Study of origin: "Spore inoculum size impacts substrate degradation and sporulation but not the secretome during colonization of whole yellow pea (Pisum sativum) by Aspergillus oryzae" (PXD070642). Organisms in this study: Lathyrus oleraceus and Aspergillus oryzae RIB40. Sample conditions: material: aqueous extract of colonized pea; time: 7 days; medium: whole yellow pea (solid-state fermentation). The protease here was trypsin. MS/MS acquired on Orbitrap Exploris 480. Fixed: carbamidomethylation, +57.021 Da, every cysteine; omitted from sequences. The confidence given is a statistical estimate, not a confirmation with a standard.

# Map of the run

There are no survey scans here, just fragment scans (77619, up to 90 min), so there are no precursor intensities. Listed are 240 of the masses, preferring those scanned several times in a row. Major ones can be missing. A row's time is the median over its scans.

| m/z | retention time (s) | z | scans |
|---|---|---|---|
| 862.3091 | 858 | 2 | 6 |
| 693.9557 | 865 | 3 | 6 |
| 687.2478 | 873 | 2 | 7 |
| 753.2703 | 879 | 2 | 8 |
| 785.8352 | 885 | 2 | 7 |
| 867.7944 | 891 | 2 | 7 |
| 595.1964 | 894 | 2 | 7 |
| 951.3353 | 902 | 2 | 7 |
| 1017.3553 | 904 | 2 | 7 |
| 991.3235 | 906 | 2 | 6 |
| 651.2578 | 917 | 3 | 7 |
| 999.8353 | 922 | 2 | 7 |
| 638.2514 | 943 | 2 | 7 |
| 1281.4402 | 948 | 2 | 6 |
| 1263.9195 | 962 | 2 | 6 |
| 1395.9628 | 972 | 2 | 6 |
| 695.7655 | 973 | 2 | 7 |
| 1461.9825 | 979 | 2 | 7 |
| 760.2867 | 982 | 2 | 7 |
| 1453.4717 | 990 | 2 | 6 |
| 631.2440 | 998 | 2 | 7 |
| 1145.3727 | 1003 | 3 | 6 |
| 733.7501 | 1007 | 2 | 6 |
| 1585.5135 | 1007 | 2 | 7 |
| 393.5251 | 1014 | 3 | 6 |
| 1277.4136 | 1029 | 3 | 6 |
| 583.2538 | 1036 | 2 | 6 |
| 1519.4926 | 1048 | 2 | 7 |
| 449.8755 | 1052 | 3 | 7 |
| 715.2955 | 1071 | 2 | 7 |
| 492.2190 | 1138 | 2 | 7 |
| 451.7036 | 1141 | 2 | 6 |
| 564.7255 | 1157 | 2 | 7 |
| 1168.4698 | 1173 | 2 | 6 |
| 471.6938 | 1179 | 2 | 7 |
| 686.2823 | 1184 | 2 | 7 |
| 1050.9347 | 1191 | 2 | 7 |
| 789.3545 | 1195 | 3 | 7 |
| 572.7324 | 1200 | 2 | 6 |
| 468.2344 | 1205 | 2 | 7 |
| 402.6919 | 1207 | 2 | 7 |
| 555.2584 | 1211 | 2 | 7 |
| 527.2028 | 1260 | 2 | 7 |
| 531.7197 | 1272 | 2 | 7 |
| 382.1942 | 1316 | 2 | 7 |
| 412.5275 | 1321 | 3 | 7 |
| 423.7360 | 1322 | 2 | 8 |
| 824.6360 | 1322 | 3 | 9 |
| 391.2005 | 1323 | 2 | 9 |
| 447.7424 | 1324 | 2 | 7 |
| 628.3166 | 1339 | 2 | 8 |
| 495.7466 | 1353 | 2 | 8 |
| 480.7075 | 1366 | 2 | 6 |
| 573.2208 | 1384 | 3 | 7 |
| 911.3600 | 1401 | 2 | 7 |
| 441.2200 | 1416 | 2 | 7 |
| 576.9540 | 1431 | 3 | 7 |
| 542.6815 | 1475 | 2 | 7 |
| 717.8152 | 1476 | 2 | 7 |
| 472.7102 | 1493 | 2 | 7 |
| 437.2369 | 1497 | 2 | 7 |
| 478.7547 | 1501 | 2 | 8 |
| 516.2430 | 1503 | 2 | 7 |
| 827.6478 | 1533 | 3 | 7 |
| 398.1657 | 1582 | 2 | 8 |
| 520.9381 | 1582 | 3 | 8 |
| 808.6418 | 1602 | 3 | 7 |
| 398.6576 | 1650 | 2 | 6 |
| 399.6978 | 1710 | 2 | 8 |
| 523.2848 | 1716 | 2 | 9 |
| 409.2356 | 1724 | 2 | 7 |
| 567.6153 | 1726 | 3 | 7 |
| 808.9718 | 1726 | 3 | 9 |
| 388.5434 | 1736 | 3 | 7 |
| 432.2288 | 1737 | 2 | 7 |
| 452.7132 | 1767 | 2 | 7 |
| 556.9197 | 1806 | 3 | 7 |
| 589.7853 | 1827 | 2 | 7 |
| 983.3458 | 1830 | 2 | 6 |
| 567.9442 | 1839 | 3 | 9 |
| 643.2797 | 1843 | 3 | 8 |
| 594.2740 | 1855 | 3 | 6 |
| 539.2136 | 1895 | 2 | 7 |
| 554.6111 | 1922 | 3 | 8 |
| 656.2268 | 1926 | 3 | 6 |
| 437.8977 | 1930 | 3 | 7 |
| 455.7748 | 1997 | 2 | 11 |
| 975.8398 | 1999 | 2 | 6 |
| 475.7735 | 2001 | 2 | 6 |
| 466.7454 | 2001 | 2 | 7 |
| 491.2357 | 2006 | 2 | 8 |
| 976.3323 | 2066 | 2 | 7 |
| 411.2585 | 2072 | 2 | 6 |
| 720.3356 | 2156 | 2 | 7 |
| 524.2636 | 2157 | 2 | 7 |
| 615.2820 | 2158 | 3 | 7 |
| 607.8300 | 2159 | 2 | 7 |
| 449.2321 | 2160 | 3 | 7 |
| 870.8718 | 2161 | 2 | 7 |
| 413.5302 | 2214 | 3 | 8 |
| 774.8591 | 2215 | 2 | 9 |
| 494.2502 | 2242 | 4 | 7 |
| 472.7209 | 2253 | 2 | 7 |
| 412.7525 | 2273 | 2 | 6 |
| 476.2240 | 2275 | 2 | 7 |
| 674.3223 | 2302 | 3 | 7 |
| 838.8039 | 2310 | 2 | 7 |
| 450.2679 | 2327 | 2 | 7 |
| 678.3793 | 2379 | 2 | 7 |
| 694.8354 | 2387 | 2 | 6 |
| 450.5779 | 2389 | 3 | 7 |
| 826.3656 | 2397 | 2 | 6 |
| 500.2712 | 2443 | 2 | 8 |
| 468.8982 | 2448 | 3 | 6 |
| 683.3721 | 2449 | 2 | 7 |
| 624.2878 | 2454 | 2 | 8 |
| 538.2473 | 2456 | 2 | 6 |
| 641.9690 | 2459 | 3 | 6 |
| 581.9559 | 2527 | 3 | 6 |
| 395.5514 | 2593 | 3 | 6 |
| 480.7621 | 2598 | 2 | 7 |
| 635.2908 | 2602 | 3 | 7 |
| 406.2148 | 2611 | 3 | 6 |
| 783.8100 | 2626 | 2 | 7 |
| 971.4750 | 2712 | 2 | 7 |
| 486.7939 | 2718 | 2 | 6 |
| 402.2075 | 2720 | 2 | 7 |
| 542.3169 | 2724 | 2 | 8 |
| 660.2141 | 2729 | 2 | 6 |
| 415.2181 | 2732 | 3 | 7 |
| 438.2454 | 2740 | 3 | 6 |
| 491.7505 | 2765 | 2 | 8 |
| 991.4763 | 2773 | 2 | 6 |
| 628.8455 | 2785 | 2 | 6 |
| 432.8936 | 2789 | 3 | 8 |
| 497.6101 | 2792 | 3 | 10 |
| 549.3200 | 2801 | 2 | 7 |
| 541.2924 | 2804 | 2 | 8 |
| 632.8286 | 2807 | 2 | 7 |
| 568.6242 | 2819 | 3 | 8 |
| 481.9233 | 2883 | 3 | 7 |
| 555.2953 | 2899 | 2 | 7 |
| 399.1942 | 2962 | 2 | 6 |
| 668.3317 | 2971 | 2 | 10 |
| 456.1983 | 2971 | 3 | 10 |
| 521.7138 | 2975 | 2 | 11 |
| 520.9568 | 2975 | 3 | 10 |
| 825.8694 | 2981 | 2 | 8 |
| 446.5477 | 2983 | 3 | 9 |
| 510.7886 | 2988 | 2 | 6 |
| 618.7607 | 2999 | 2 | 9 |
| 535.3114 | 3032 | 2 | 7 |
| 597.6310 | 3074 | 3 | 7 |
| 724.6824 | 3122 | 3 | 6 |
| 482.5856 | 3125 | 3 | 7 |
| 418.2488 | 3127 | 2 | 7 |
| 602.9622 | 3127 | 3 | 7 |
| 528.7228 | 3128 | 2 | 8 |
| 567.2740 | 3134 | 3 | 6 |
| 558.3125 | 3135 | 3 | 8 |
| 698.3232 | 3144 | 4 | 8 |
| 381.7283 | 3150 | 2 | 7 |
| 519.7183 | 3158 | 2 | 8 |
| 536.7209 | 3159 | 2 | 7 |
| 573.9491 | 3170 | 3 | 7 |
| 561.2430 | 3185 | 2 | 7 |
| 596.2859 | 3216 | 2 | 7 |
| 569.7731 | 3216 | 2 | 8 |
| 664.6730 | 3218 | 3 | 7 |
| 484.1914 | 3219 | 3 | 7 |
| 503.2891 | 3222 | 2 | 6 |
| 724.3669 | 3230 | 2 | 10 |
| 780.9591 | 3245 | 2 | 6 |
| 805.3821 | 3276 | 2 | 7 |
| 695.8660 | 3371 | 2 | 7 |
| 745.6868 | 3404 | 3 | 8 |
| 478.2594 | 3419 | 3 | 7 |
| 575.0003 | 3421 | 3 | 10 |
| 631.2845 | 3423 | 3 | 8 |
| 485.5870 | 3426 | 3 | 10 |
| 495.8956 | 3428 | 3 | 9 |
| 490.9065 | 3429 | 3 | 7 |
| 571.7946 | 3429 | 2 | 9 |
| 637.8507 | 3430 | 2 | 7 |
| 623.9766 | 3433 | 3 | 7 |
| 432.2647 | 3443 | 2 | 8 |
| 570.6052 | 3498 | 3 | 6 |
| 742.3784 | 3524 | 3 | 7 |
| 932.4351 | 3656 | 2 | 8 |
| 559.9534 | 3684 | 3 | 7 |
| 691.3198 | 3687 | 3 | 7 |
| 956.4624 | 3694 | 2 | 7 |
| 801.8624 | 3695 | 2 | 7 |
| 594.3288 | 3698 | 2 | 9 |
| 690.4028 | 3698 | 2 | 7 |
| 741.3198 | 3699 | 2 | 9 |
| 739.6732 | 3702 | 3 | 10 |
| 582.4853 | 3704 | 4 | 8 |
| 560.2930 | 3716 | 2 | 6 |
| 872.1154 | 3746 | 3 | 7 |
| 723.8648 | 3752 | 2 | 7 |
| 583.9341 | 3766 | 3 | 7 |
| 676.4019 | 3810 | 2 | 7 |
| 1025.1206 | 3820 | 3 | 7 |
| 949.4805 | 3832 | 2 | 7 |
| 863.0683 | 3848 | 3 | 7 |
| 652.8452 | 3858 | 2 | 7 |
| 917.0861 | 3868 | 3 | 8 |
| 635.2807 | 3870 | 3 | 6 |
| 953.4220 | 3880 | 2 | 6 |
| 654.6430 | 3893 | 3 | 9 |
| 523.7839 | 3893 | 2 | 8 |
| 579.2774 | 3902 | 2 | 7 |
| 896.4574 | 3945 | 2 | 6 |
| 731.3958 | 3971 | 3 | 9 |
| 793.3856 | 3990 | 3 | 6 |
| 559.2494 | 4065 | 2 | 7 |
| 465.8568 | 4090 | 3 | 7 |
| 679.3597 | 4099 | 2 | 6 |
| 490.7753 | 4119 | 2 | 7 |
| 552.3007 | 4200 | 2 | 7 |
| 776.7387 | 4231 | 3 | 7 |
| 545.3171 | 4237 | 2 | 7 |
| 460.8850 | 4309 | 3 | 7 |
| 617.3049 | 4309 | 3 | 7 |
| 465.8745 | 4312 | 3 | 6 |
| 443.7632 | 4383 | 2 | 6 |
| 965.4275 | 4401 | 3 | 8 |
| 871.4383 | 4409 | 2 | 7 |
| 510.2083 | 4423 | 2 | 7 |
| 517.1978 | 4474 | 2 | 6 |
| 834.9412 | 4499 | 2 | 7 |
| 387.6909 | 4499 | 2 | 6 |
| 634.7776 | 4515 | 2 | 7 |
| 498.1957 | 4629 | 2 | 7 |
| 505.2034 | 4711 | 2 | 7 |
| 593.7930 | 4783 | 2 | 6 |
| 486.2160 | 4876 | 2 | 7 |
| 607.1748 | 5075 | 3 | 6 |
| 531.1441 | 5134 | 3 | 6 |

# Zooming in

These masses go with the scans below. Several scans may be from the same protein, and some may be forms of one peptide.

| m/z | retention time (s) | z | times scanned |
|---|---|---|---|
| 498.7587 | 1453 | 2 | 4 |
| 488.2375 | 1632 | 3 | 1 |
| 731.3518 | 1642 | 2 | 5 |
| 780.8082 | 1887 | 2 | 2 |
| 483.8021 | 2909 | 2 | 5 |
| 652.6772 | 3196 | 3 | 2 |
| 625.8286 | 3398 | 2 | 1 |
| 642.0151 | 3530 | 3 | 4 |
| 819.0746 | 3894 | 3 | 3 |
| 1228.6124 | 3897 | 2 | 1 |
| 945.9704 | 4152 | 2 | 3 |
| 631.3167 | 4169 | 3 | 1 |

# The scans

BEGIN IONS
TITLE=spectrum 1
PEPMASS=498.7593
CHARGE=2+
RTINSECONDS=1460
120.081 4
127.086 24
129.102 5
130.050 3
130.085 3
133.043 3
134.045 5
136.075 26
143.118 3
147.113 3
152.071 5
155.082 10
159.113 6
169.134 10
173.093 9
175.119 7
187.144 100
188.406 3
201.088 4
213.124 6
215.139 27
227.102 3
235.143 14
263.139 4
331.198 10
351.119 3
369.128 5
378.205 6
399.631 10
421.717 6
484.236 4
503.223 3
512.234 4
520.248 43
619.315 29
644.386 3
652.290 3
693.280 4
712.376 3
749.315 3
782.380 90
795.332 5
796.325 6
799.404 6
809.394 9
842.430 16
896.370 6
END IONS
Assignments:
ion	m/z
y1 +R	175.119
y5	520.248
y6 +V	619.315
y7 +Y	782.380
b2 +TI	215.139
b3 +Y	378.205
y5-NH3	503.223
a2	187.144
int YV-CO	235.143
int YV	263.139
Y immonium	136.075
First choice: TIYVGNSSR
Chance of being right: 95%
Alternatives: -
From: Probable beta-glucosidase A (bglA, Q2UUD6)

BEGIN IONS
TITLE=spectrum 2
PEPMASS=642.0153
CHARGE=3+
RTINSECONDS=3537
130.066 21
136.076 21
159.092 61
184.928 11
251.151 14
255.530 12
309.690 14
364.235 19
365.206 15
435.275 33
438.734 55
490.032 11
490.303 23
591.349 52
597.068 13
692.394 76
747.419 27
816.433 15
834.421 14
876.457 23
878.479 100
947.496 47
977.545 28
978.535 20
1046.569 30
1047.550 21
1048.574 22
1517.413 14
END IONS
Assignments:
ion	m/z
y4	490.303
y5 +T	591.349
y6 +T	692.394
y7 +W	878.479
y8 +V	977.545
y9 +A	1048.574
b2 +IH	251.151
b3 +L	364.235
b4 +A	435.275
b7 +PSQ	747.419
b8 +E	876.457
b8 2+	438.734
b9 +A	947.496
b10 +V	1046.569
b7-H2O 2+	365.206
b15-NH3 2+	816.433
W immonium	159.092
First choice: IHLAPSQEAVWTTTLTR
Chance of being right: 99%
Alternatives: -
From: Probable beta-glucosidase A (bglA, Q2UUD6)

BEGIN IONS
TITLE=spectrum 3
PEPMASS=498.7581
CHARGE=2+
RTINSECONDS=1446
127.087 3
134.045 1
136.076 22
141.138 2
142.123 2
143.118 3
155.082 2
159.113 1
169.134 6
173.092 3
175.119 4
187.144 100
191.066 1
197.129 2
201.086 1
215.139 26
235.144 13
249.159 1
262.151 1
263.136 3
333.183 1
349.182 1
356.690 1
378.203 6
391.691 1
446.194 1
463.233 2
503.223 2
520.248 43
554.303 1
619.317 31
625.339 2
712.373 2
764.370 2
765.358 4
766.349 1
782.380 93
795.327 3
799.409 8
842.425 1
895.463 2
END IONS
Same precursor as scan 1 and at about the same time. Recurring here: that scan's b2, b3, y1, y5, y6 and y7.
Assignments:
ion	m/z
y1 +R	175.119
y2 +S	262.151
y3 +S	349.182
y5 +GN	520.248
y6 +V	619.317
y7 +Y	782.380
y7 2+	391.691
y8 +I	895.463
b2 +TI	215.139
b3 +Y	378.203
y5-NH3	503.223
y7-H2O	764.370
y7-NH3	765.358
b2-H2O	197.129
a2	187.144
Y immonium	136.076
First choice: TIYVGNSSR
Chance of being right: 99%
Alternatives: -
From: Probable beta-glucosidase A (bglA, Q2UUD6)

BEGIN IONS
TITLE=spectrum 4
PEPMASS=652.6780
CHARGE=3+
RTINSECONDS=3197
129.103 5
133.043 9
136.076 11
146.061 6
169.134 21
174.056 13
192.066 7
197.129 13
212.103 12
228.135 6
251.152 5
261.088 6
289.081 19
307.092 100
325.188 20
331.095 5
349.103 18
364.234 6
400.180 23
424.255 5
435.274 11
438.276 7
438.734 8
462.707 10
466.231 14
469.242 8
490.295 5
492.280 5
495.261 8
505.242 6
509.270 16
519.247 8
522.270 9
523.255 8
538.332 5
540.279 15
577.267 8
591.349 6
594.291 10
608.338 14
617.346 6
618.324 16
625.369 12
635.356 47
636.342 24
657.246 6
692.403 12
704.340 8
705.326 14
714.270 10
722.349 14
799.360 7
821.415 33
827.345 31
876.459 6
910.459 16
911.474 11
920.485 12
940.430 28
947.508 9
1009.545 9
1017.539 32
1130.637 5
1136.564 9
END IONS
Assignments:
ion	m/z
y4	490.295
y5 +T	591.349
y6 +T	692.403
y7 +W(diox)	910.459
y8 +V	1009.545
b2 +IH	251.152
b3 +L	364.234
b4 +A	435.274
b8	876.459
b8 2+	438.734
b9 +A	947.508
y12-NH3 2+	704.340
First choice: IHLAPSQEAVW(diox)TTTLTR
Chance of being right: 40%
Alternatives: another sequence or form, probability 60%
From: Probable beta-glucosidase A (bglA, Q2UUD6), if the peptide is right

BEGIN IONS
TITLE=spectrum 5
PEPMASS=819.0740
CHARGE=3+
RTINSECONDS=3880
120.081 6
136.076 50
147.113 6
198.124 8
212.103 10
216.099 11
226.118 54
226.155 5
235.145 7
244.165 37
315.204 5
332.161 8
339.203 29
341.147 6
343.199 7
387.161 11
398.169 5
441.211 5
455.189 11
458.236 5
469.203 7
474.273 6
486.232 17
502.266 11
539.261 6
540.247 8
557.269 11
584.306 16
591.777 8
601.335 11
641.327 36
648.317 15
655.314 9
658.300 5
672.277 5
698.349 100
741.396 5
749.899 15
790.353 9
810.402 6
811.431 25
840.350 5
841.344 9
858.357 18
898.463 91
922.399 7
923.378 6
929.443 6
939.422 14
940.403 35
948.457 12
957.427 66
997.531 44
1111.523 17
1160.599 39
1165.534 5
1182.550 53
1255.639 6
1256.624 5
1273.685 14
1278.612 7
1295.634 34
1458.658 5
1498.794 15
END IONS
Assignments:
ion	m/z
y1 +K	147.113
y2 +P	244.165
y5 +PNE	584.306
y6 +G	641.327
y7 +G	698.349
y8 +L	811.431
y9 +S	898.463
y10 +V	997.531
y11 +Y	1160.599
y12 +L	1273.685
y14 +PQ	1498.794
y14 2+	749.899
b2 +NT	216.099
b4 +GN	387.161
b5 +V	486.232
b6 +A	557.269
b9 +GDE	858.357
b10 +V	957.427
b12 +PQ	1182.550
b13 +L	1295.634
y2-H2O	226.155
y14-NH3 2+	741.396
b5-NH3	469.203
b6-H2O	539.261
b6-NH3	540.247
b9-H2O	840.350
b9-NH3	841.344
b10-H2O	939.422
b10-NH3	940.403
b13-NH3	1278.612
a5	458.236
int PQ-CO	198.124
int PN	212.103
int PQ	226.118
int PQL	339.203
int PNE	341.147
int GPNE	398.169
int PQLY	502.266
int PQLYV	601.335
Y immonium	136.076
First choice: NTGNVAGDEVPQLYVSLGGPNEPK
Chance of being right: 99%
Alternatives: -
From: Probable beta-glucosidase A (bglA, Q2UUD6)

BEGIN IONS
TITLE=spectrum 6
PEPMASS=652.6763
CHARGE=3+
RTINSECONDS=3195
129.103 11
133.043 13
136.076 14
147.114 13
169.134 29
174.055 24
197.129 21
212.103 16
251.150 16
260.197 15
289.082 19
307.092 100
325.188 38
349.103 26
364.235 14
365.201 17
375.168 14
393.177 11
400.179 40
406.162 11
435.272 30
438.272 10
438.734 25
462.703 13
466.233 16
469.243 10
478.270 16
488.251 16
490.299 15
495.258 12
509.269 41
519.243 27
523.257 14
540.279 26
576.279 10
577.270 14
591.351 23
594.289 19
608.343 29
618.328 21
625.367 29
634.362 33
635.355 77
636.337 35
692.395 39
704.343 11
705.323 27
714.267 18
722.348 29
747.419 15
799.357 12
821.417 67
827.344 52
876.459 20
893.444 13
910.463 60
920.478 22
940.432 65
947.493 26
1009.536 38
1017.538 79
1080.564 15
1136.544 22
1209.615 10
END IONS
Relative to scan 2, the neutral mass is about 31.98 Da heavier. Recurring here: that scan's b4, b7, b8, b8 2+, b9, y4, y5 and y6. Shifted by that mass: that scan's y7 to 910.463, y8 to 1009.536, y9 to 1080.564.
Assignments:
ion	m/z
y4	490.299
y5 +T	591.351
y6 +T	692.395
y7 +W(diox)	910.463
y8 +V	1009.536
y9 +A	1080.564
y10 +E	1209.615
b2 +IH	251.150
b3 +L	364.235
b4 +A	435.272
b7 +PSQ	747.419
b8 +E	876.459
b8 2+	438.734
b9 +A	947.493
y7-NH3	893.444
y12-NH3 2+	704.343
b7-H2O 2+	365.201
First choice: IHLAPSQEAVW(diox)TTTLTR
Chance of being right: 90%
Alternatives: -
From: Probable beta-glucosidase A (bglA, Q2UUD6)

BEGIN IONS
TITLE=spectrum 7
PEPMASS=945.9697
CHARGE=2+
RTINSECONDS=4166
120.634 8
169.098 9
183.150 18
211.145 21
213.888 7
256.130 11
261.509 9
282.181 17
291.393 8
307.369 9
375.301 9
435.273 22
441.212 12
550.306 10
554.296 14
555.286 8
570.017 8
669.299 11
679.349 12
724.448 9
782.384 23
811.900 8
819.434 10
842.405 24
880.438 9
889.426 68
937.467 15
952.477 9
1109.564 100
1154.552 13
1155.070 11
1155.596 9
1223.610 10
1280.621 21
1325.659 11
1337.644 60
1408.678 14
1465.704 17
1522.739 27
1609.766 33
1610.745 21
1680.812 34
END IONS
Assignments:
ion	m/z
y3 +LFR	435.273
y4 +D	550.306
y5 +E	679.349
y6 +Y	842.405
y9 +PGL	1109.564
y9 2+	555.286
y10 +N	1223.610
y11 +G	1280.621
y12 +G	1337.644
y13 +A	1408.678
y14 +G	1465.704
y15 +G	1522.739
y16 +S	1609.766
y17 +A	1680.812
y18 2+ +P	889.426
b2 +LP	211.145
b3 +A	282.181
b7	554.296
b10 +GGN	782.384
y18-H2O 2+	880.438
a2	183.150
precursor-NH3 2+	937.467
int PA	169.098
int PAS	256.130
int PASGGA	441.212
First choice: LPASGGAGGNPGLYEDLFR
Chance of being right: 99%
Alternatives: -
From: Probable beta-glucosidase A (bglA, Q2UUD6)

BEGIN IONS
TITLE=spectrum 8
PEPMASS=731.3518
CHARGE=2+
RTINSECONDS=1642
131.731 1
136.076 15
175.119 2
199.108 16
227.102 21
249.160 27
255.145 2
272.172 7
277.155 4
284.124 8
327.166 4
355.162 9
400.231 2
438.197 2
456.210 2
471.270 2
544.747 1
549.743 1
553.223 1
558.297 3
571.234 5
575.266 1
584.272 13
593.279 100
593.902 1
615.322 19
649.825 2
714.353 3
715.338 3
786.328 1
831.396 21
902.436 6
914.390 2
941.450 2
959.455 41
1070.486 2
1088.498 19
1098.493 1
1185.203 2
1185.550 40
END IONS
Assignments:
ion	m/z
y1 +R	175.119
y2 +P	272.172
y3 +Q	400.231
y4 +A	471.270
y5 +S	558.297
y6 +G	615.322
y8 +TD	831.396
y9 +A	902.436
y10 +G	959.455
y11 +E	1088.498
y11 2+	544.747
y12 +P	1185.550
y12 2+	593.279
y13 2+ +I	649.825
b2 +YI	277.155
y2-NH3	255.145
y10-H2O	941.450
y11-H2O	1070.486
y12-H2O 2+	584.272
b7-H2O	714.353
a2	249.160
int PE-CO	199.108
int PE	227.102
int PEG	284.124
int PEGA	355.162
int PEGAT	456.210
int PEGATD	571.234
Y immonium	136.076
First choice: YIPEGATDGSAQPR
Chance of being right: 99%
Alternatives: -
From: Probable beta-glucosidase A (bglA, Q2UUD6)

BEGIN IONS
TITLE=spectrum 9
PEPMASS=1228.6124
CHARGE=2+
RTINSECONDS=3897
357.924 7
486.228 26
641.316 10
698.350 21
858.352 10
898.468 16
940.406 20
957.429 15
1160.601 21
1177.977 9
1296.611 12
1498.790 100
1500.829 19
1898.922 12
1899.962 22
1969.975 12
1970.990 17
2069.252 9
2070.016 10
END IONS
Assignments:
ion	m/z
y6	641.316
y7 +G	698.350
y9 +SL	898.468
y11 +YV	1160.601
y14 +PQL	1498.790
y18	1898.922
y19 +A	1969.975
b5	486.228
b9	858.352
b10 +V	957.429
b10-NH3	940.406
y19 isotope	1970.990
First choice: NTGNVAGDEVPQLYVSLGGPNEPK isolated at M+1
Chance of being right: 90%
Alternatives: -
From: Probable beta-glucosidase A (bglA, Q2UUD6)

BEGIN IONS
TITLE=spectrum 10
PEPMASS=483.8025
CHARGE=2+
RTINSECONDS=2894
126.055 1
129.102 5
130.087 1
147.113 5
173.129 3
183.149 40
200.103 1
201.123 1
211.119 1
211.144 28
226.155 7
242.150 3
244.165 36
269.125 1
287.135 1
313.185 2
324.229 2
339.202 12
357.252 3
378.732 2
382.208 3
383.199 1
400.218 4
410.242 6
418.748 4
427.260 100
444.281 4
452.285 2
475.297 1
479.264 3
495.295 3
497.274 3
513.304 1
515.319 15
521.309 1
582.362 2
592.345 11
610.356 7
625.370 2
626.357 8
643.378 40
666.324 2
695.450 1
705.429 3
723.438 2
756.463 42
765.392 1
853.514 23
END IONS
Assignments:
ion	m/z
y1 +K	147.113
y2 +P	244.165
y3 +L	357.252
y4 +S	444.281
y5 +A	515.319
y6 +Q	643.378
y7 +L	756.463
y7 2+	378.732
y8 +P	853.514
y8 2+	427.260
b2 +LP	211.144
b3 +L	324.229
b4 +Q	452.285
b6 +AS	610.356
b7 +L	723.438
y1-H2O	129.102
y1-NH3	130.087
y2-H2O	226.155
y6-H2O	625.370
y6-NH3	626.357
y6-H2O 2+	313.185
y8-NH3 2+	418.748
b6-H2O	592.345
b7-H2O	705.429
a2	183.149
a6	582.362
a7	695.450
int SL-CO	173.129
int QA	200.103
int SL	201.123
int LQ	242.150
int QAS-H2O	269.125
int QAS	287.135
int PLQ	339.202
int LQAS	400.218
int PLQA	410.242
int PLQAS	497.274
First choice: LPLQASLPK
Chance of being right: 99%
Alternatives: -
From: Probable beta-glucosidase A (bglA, Q2UUD6)

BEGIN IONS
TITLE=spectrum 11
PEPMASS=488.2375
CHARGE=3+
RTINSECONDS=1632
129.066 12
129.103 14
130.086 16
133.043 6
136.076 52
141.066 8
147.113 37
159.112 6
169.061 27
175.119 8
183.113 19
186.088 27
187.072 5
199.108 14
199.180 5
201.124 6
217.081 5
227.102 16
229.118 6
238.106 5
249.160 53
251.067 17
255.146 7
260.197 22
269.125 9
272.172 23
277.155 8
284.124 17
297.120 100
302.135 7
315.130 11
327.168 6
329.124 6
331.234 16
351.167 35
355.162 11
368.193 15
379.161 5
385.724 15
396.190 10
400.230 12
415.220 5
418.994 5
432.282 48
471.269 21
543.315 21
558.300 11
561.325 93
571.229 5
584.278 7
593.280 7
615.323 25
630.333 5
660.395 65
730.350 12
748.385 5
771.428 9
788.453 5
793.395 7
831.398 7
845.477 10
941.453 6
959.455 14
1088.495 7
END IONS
Assignments:
ion	m/z
y1 +R	175.119
y2 +P	272.172
y3 +Q	400.230
y4 +A	471.269
y5 +S	558.300
y6 +G	615.323
y7 +D	730.350
y8 +T	831.398
y10 +GA	959.455
y11 +E	1088.495
y12 2+ +P	593.280
b2 +YI	277.155
y2-NH3	255.146
y10-H2O	941.453
y12-H2O 2+	584.278
a2	249.160
int PEG	284.124
int PEGA	355.162
Y immonium	136.076
First choice: YIPEGATDGSAQPR isolated at M+1
Chance of being right: 99%
Alternatives: -
From: Probable beta-glucosidase A (bglA, Q2UUD6)

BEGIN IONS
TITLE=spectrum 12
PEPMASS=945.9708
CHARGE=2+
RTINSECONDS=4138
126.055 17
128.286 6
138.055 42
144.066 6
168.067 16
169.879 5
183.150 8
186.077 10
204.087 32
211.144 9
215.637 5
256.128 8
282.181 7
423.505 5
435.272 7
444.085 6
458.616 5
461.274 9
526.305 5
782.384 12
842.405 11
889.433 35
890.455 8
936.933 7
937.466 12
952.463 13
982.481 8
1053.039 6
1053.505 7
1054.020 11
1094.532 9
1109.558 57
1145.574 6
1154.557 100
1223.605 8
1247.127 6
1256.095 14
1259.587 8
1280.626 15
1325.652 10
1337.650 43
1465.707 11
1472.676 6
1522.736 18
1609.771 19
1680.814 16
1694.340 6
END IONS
Same precursor as scan 7 and at about the same time. Recurring here: that scan's y10, y11, y12, y14, y15, y16, y17 and y18 2+.
Assignments:
ion	m/z
y3 +LFR	435.272
y6 +YED	842.405
y9 +PGL	1109.558
y10 +N	1223.605
y11 +G	1280.626
y12 +G	1337.650
y14 +GA	1465.707
y15 +G	1522.736
y16 +S	1609.771
y17 +A	1680.814
y18 2+ +P	889.433
b2 +LP	211.144
b3 +A	282.181
b10	782.384
a2	183.150
precursor-NH3 2+	937.466
int PAS	256.128
First choice: LPASGGAGGNPGLYEDLFR
Chance of being right: 99%
Alternatives: -
From: Probable beta-glucosidase A (bglA, Q2UUD6)

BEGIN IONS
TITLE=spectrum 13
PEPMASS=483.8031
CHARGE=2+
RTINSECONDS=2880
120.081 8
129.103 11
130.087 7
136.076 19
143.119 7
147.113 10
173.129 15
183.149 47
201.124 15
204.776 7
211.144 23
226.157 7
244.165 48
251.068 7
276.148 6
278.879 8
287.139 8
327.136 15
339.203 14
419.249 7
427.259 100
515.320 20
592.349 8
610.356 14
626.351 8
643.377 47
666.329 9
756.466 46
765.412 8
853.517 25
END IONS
The same precursor as scan 10 and at about the same time. Shared peaks include scan 10's b6, y1, y2, y5, y6, y7, y8 and y8 2+.
Assignments:
ion	m/z
y1 +K	147.113
y2 +P	244.165
y5 +ASL	515.320
y6 +Q	643.377
y7 +L	756.466
y8 +P	853.517
y8 2+	427.259
b2 +LP	211.144
b6	610.356
y1-H2O	129.103
y1-NH3	130.087
y2-H2O	226.157
y6-NH3	626.351
b6-H2O	592.349
a2	183.149
int SL-CO	173.129
int SL	201.124
int PLQ	339.203
First choice: LPLQASLPK
Chance of being right: 99%
Alternatives: -
From: Probable beta-glucosidase A (bglA, Q2UUD6)

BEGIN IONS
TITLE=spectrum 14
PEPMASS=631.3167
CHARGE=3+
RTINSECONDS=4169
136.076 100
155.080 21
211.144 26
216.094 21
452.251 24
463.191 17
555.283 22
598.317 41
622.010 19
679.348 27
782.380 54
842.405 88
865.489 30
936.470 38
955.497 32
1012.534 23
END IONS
Assignments:
ion	m/z
y5	679.348
y6 +Y	842.405
y7 +L	955.497
y9 2+ +PG	555.283
b2 +LP	211.144
b10	782.380
b12 +PG	936.470
int PG	155.080
Y immonium	136.076
First choice: LPASGGAGGNPGLYEDLFR isolated at M+1
Chance of being right: 90%
Alternatives: -
From: Probable beta-glucosidase A (bglA, Q2UUD6)

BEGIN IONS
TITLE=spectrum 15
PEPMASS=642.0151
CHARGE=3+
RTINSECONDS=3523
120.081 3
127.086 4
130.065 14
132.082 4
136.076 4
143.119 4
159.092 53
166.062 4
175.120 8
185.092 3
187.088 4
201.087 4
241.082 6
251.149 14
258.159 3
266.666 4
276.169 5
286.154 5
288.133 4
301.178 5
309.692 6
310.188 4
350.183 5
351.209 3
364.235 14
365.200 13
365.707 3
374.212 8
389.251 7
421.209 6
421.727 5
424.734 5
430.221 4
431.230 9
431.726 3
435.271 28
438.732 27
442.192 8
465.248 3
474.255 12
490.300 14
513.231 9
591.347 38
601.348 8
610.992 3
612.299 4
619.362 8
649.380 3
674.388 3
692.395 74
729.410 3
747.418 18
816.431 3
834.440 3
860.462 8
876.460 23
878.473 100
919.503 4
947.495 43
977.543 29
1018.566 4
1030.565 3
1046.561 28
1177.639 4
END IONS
The same precursor as scan 2 and at about the same time. Recurring here: scan 2's b8 2+, b9, b10, y4, y5, y6, y7 and y8.
Assignments:
ion	m/z
y1 +R	175.120
y2 +T	276.169
y3 +L	389.251
y4 +T	490.300
y5 +T	591.347
y6 +T	692.395
y7 +W	878.473
y8 +V	977.543
b2 +IH	251.149
b3 +L	364.235
b4 +A	435.271
b5 2+ +P	266.666
b6 +S	619.362
b7 +Q	747.418
b7 2+	374.212
b8 +E	876.460
b8 2+	438.732
b9 +A	947.495
b9 2+	474.255
b10 +V	1046.561
y2-H2O	258.159
y6-H2O	674.388
y7-H2O	860.462
y7-NH3 2+	431.230
y9-H2O	1030.565
b6-H2O	601.348
b6-H2O 2+	301.178
b7-H2O	729.410
b8-NH3 2+	430.221
b9-H2O 2+	465.248
b15-NH3 2+	816.431
a9	919.503
a10	1018.566
int PS	185.092
int EA	201.087
int VW	286.154
int WT	288.133
int PSQE	442.192
int PSQEA	513.231
int PSQEAV	612.299
W immonium	159.092
First choice: IHLAPSQEAVWTTTLTR
Chance of being right: 99%
Alternatives: -
From: Probable beta-glucosidase A (bglA, Q2UUD6)

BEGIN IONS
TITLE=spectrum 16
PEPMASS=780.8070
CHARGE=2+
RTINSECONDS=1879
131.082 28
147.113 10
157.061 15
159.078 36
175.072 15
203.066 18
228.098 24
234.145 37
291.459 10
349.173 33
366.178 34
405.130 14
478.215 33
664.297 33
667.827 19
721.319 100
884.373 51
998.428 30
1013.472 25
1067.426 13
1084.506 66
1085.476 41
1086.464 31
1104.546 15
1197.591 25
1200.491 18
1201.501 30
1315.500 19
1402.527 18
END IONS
Assignments:
ion	m/z
y1 +K	147.113
y2 +S	234.145
y3 +D	349.173
y4 +E	478.215
y5 +W	664.297
y6 +G	721.319
y7 +Y	884.373
y8 +N	998.428
y10 +DS	1200.491
y11 +D	1315.500
y12 +S	1402.527
b2 +AS	159.078
b3-H2O	228.098
a2	131.082
int SS-H2O	157.061
int SS	175.072
int SD	203.066
First choice: ASSDDSNYGWEDSK
Chance of being right: 99%
Alternatives: -
From: Probable beta-glucosidase A (bglA, Q2UUD6)

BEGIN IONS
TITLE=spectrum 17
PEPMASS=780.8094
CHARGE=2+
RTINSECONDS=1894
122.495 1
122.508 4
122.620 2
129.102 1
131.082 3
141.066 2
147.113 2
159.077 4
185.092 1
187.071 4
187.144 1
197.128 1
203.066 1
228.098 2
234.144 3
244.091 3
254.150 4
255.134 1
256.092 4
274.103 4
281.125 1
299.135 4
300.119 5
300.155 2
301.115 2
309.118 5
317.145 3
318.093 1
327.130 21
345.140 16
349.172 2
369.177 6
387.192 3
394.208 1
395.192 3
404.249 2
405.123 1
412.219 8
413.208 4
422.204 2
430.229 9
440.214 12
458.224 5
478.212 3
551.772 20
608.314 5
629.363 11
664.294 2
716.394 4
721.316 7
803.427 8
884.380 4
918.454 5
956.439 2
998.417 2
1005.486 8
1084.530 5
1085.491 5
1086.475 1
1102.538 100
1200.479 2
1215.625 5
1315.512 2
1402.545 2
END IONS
Same precursor as scan 16 and at about the same time. Recurring here: that scan's y4, y5, y6, y7, y8, y10, y11 and y12.
Assignments:
ion	m/z
y1 +K	147.113
y2 +S	234.144
y3 +D	349.172
y4 +E	478.212
y5 +W	664.294
y6 +G	721.316
y7 +Y	884.380
y8 +N	998.417
y10 +DS	1200.479
y11 +D	1315.512
y12 +S	1402.545
b2 +AS	159.077
y1-H2O	129.102
b2-H2O	141.066
b3-H2O	228.098
a2	131.082
First choice: ASSDDSNYGWEDSK
Chance of being right: 90%
Alternatives: -
From: Probable beta-glucosidase A (bglA, Q2UUD6)

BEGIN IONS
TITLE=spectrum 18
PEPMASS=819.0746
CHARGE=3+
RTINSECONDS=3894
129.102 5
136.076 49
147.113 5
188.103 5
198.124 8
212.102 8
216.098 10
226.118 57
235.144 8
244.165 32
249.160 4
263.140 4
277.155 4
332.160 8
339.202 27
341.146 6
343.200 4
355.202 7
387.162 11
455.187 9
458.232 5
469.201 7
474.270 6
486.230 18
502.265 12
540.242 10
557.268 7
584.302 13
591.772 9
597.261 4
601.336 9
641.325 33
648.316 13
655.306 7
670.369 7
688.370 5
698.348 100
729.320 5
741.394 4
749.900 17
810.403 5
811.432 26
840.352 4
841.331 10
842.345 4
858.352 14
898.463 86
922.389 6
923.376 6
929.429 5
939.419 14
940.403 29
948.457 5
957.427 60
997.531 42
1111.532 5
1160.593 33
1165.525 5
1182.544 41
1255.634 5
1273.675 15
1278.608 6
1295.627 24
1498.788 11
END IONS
The same precursor as scan 5 and at about the same time. Recurring here: that scan's y7, y8, y9, y10, y11, y12, y14 and y14 2+.
Assignments:
ion	m/z
y1 +K	147.113
y2 +P	244.165
y5 +PNE	584.302
y6 +G	641.325
y7 +G	698.348
y8 +L	811.432
y9 +S	898.463
y10 +V	997.531
y11 +Y	1160.593
y12 +L	1273.675
y14 +PQ	1498.788
y14 2+	749.900
b2 +NT	216.098
b4 +GN	387.162
b5 +V	486.230
b6 +A	557.268
b8 +GD	729.320
b9 +E	858.352
b10 +V	957.427
b12 +PQ	1182.544
b13 +L	1295.627
y1-H2O	129.102
y3-H2O	355.202
b5-NH3	469.201
b6-NH3	540.242
b7-NH3	597.261
b9-H2O	840.352
b9-NH3	841.331
b10-H2O	939.419
b10-NH3	940.403
b13-NH3	1278.608
a2	188.103
a5	458.232
a10	929.429
int PQ-CO	198.124
int PN	212.102
int PQ	226.118
int YV-CO	235.144
int LY-CO	249.160
int YV	263.140
int LY	277.155
int PQL	339.202
int PNE	341.146
int PQLY	502.265
int PQLYV	601.336
int PQLYVS	688.370
Y immonium	136.076
First choice: NTGNVAGDEVPQLYVSLGGPNEPK
Chance of being right: 99%
Alternatives: -
From: Probable beta-glucosidase A (bglA, Q2UUD6)

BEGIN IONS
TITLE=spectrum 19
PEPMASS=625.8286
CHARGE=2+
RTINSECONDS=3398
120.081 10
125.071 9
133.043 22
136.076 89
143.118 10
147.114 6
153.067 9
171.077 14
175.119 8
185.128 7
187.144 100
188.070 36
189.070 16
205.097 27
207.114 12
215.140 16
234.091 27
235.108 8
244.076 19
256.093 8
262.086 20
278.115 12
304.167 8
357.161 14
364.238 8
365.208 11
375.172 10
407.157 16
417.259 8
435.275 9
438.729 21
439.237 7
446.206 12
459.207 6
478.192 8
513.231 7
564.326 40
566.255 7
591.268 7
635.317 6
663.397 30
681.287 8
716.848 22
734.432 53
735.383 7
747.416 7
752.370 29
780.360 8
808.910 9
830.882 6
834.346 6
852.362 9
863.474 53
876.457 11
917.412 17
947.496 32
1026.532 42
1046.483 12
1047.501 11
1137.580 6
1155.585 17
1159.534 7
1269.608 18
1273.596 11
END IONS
Against scan 15, this peptide measures about 673.38 Da lighter. The peaks in common include that scan's b3, b4, b7, b8, b8 2+ and b9. Moved by the same mass: scan 15's y7 to 205.097 (y1 here), y8 to 304.167 (y2 here).
Assignments:
ion	m/z
y1 +W	205.097
y2 +V	304.167
y10	1137.580
b3 +IHL	364.238
b4 +A	435.275
b7 +PSQ	747.416
b8 +E	876.457
b8 2+	438.729
b9 +A	947.496
b4-H2O	417.259
b7-H2O 2+	365.208
First choice: IHLAPSQEAVW
Chance of being right: 90%
Alternatives: -
From: Probable beta-glucosidase A (bglA, Q2UUD6)

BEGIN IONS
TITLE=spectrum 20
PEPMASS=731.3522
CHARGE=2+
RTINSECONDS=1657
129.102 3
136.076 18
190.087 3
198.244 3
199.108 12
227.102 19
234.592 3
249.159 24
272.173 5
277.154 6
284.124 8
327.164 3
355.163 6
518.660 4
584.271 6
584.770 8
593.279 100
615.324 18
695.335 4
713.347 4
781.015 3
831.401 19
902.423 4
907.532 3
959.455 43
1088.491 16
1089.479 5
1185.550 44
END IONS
The same precursor as scan 8 and at about the same time. The peaks in common include scan 8's y2, y6, y8, y9, y10, y11, y12 and y12 2+.
Assignments:
ion	m/z
y2 +PR	272.173
y6	615.324
y8 +TD	831.401
y9 +A	902.423
y10 +G	959.455
y11 +E	1088.491
y12 +P	1185.550
y12 2+	593.279
b2 +YI	277.154
y12-H2O 2+	584.271
y12-NH3 2+	584.770
a2	249.159
int PE-CO	199.108
int PE	227.102
int PEG	284.124
int PEGA	355.163
Y immonium	136.076
First choice: YIPEGATDGSAQPR
Chance of being right: 99%
Alternatives: -
From: Probable beta-glucosidase A (bglA, Q2UUD6)

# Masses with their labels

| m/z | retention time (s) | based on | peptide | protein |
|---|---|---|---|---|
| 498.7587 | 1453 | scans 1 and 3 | TIYVGNSSR | bglA |
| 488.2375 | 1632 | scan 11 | YIPEGATDGSAQPR isolated at M+1 | bglA |
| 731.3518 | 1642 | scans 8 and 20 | YIPEGATDGSAQPR | bglA |
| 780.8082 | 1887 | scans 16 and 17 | ASSDDSNYGWEDSK | bglA |
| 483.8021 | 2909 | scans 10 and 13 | LPLQASLPK | bglA |
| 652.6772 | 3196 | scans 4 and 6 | IHLAPSQEAVW(diox)TTTLTR | bglA |
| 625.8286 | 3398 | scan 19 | IHLAPSQEAVW | bglA |
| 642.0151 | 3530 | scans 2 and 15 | IHLAPSQEAVWTTTLTR | bglA |
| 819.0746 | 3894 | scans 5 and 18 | NTGNVAGDEVPQLYVSLGGPNEPK | bglA |
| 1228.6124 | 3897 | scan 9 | NTGNVAGDEVPQLYVSLGGPNEPK isolated at M+1 | bglA |
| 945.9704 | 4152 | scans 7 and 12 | LPASGGAGGNPGLYEDLFR | bglA |
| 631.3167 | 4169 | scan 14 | LPASGGAGGNPGLYEDLFR isolated at M+1 | bglA |

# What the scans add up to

- Scans 1, 2, 3, 5, 6, 7, 8, 9, 10, 11, 12, 13, 14, 15, 16, 17, 18, 19 and 20: 8 peptides of Probable beta-glucosidase A (bglA, Q2UUD6). These scans cover residues 719-765, 772-795, 804-820, 841-849 and 851-859 of its 861 residues. Scan 4 may belong here too.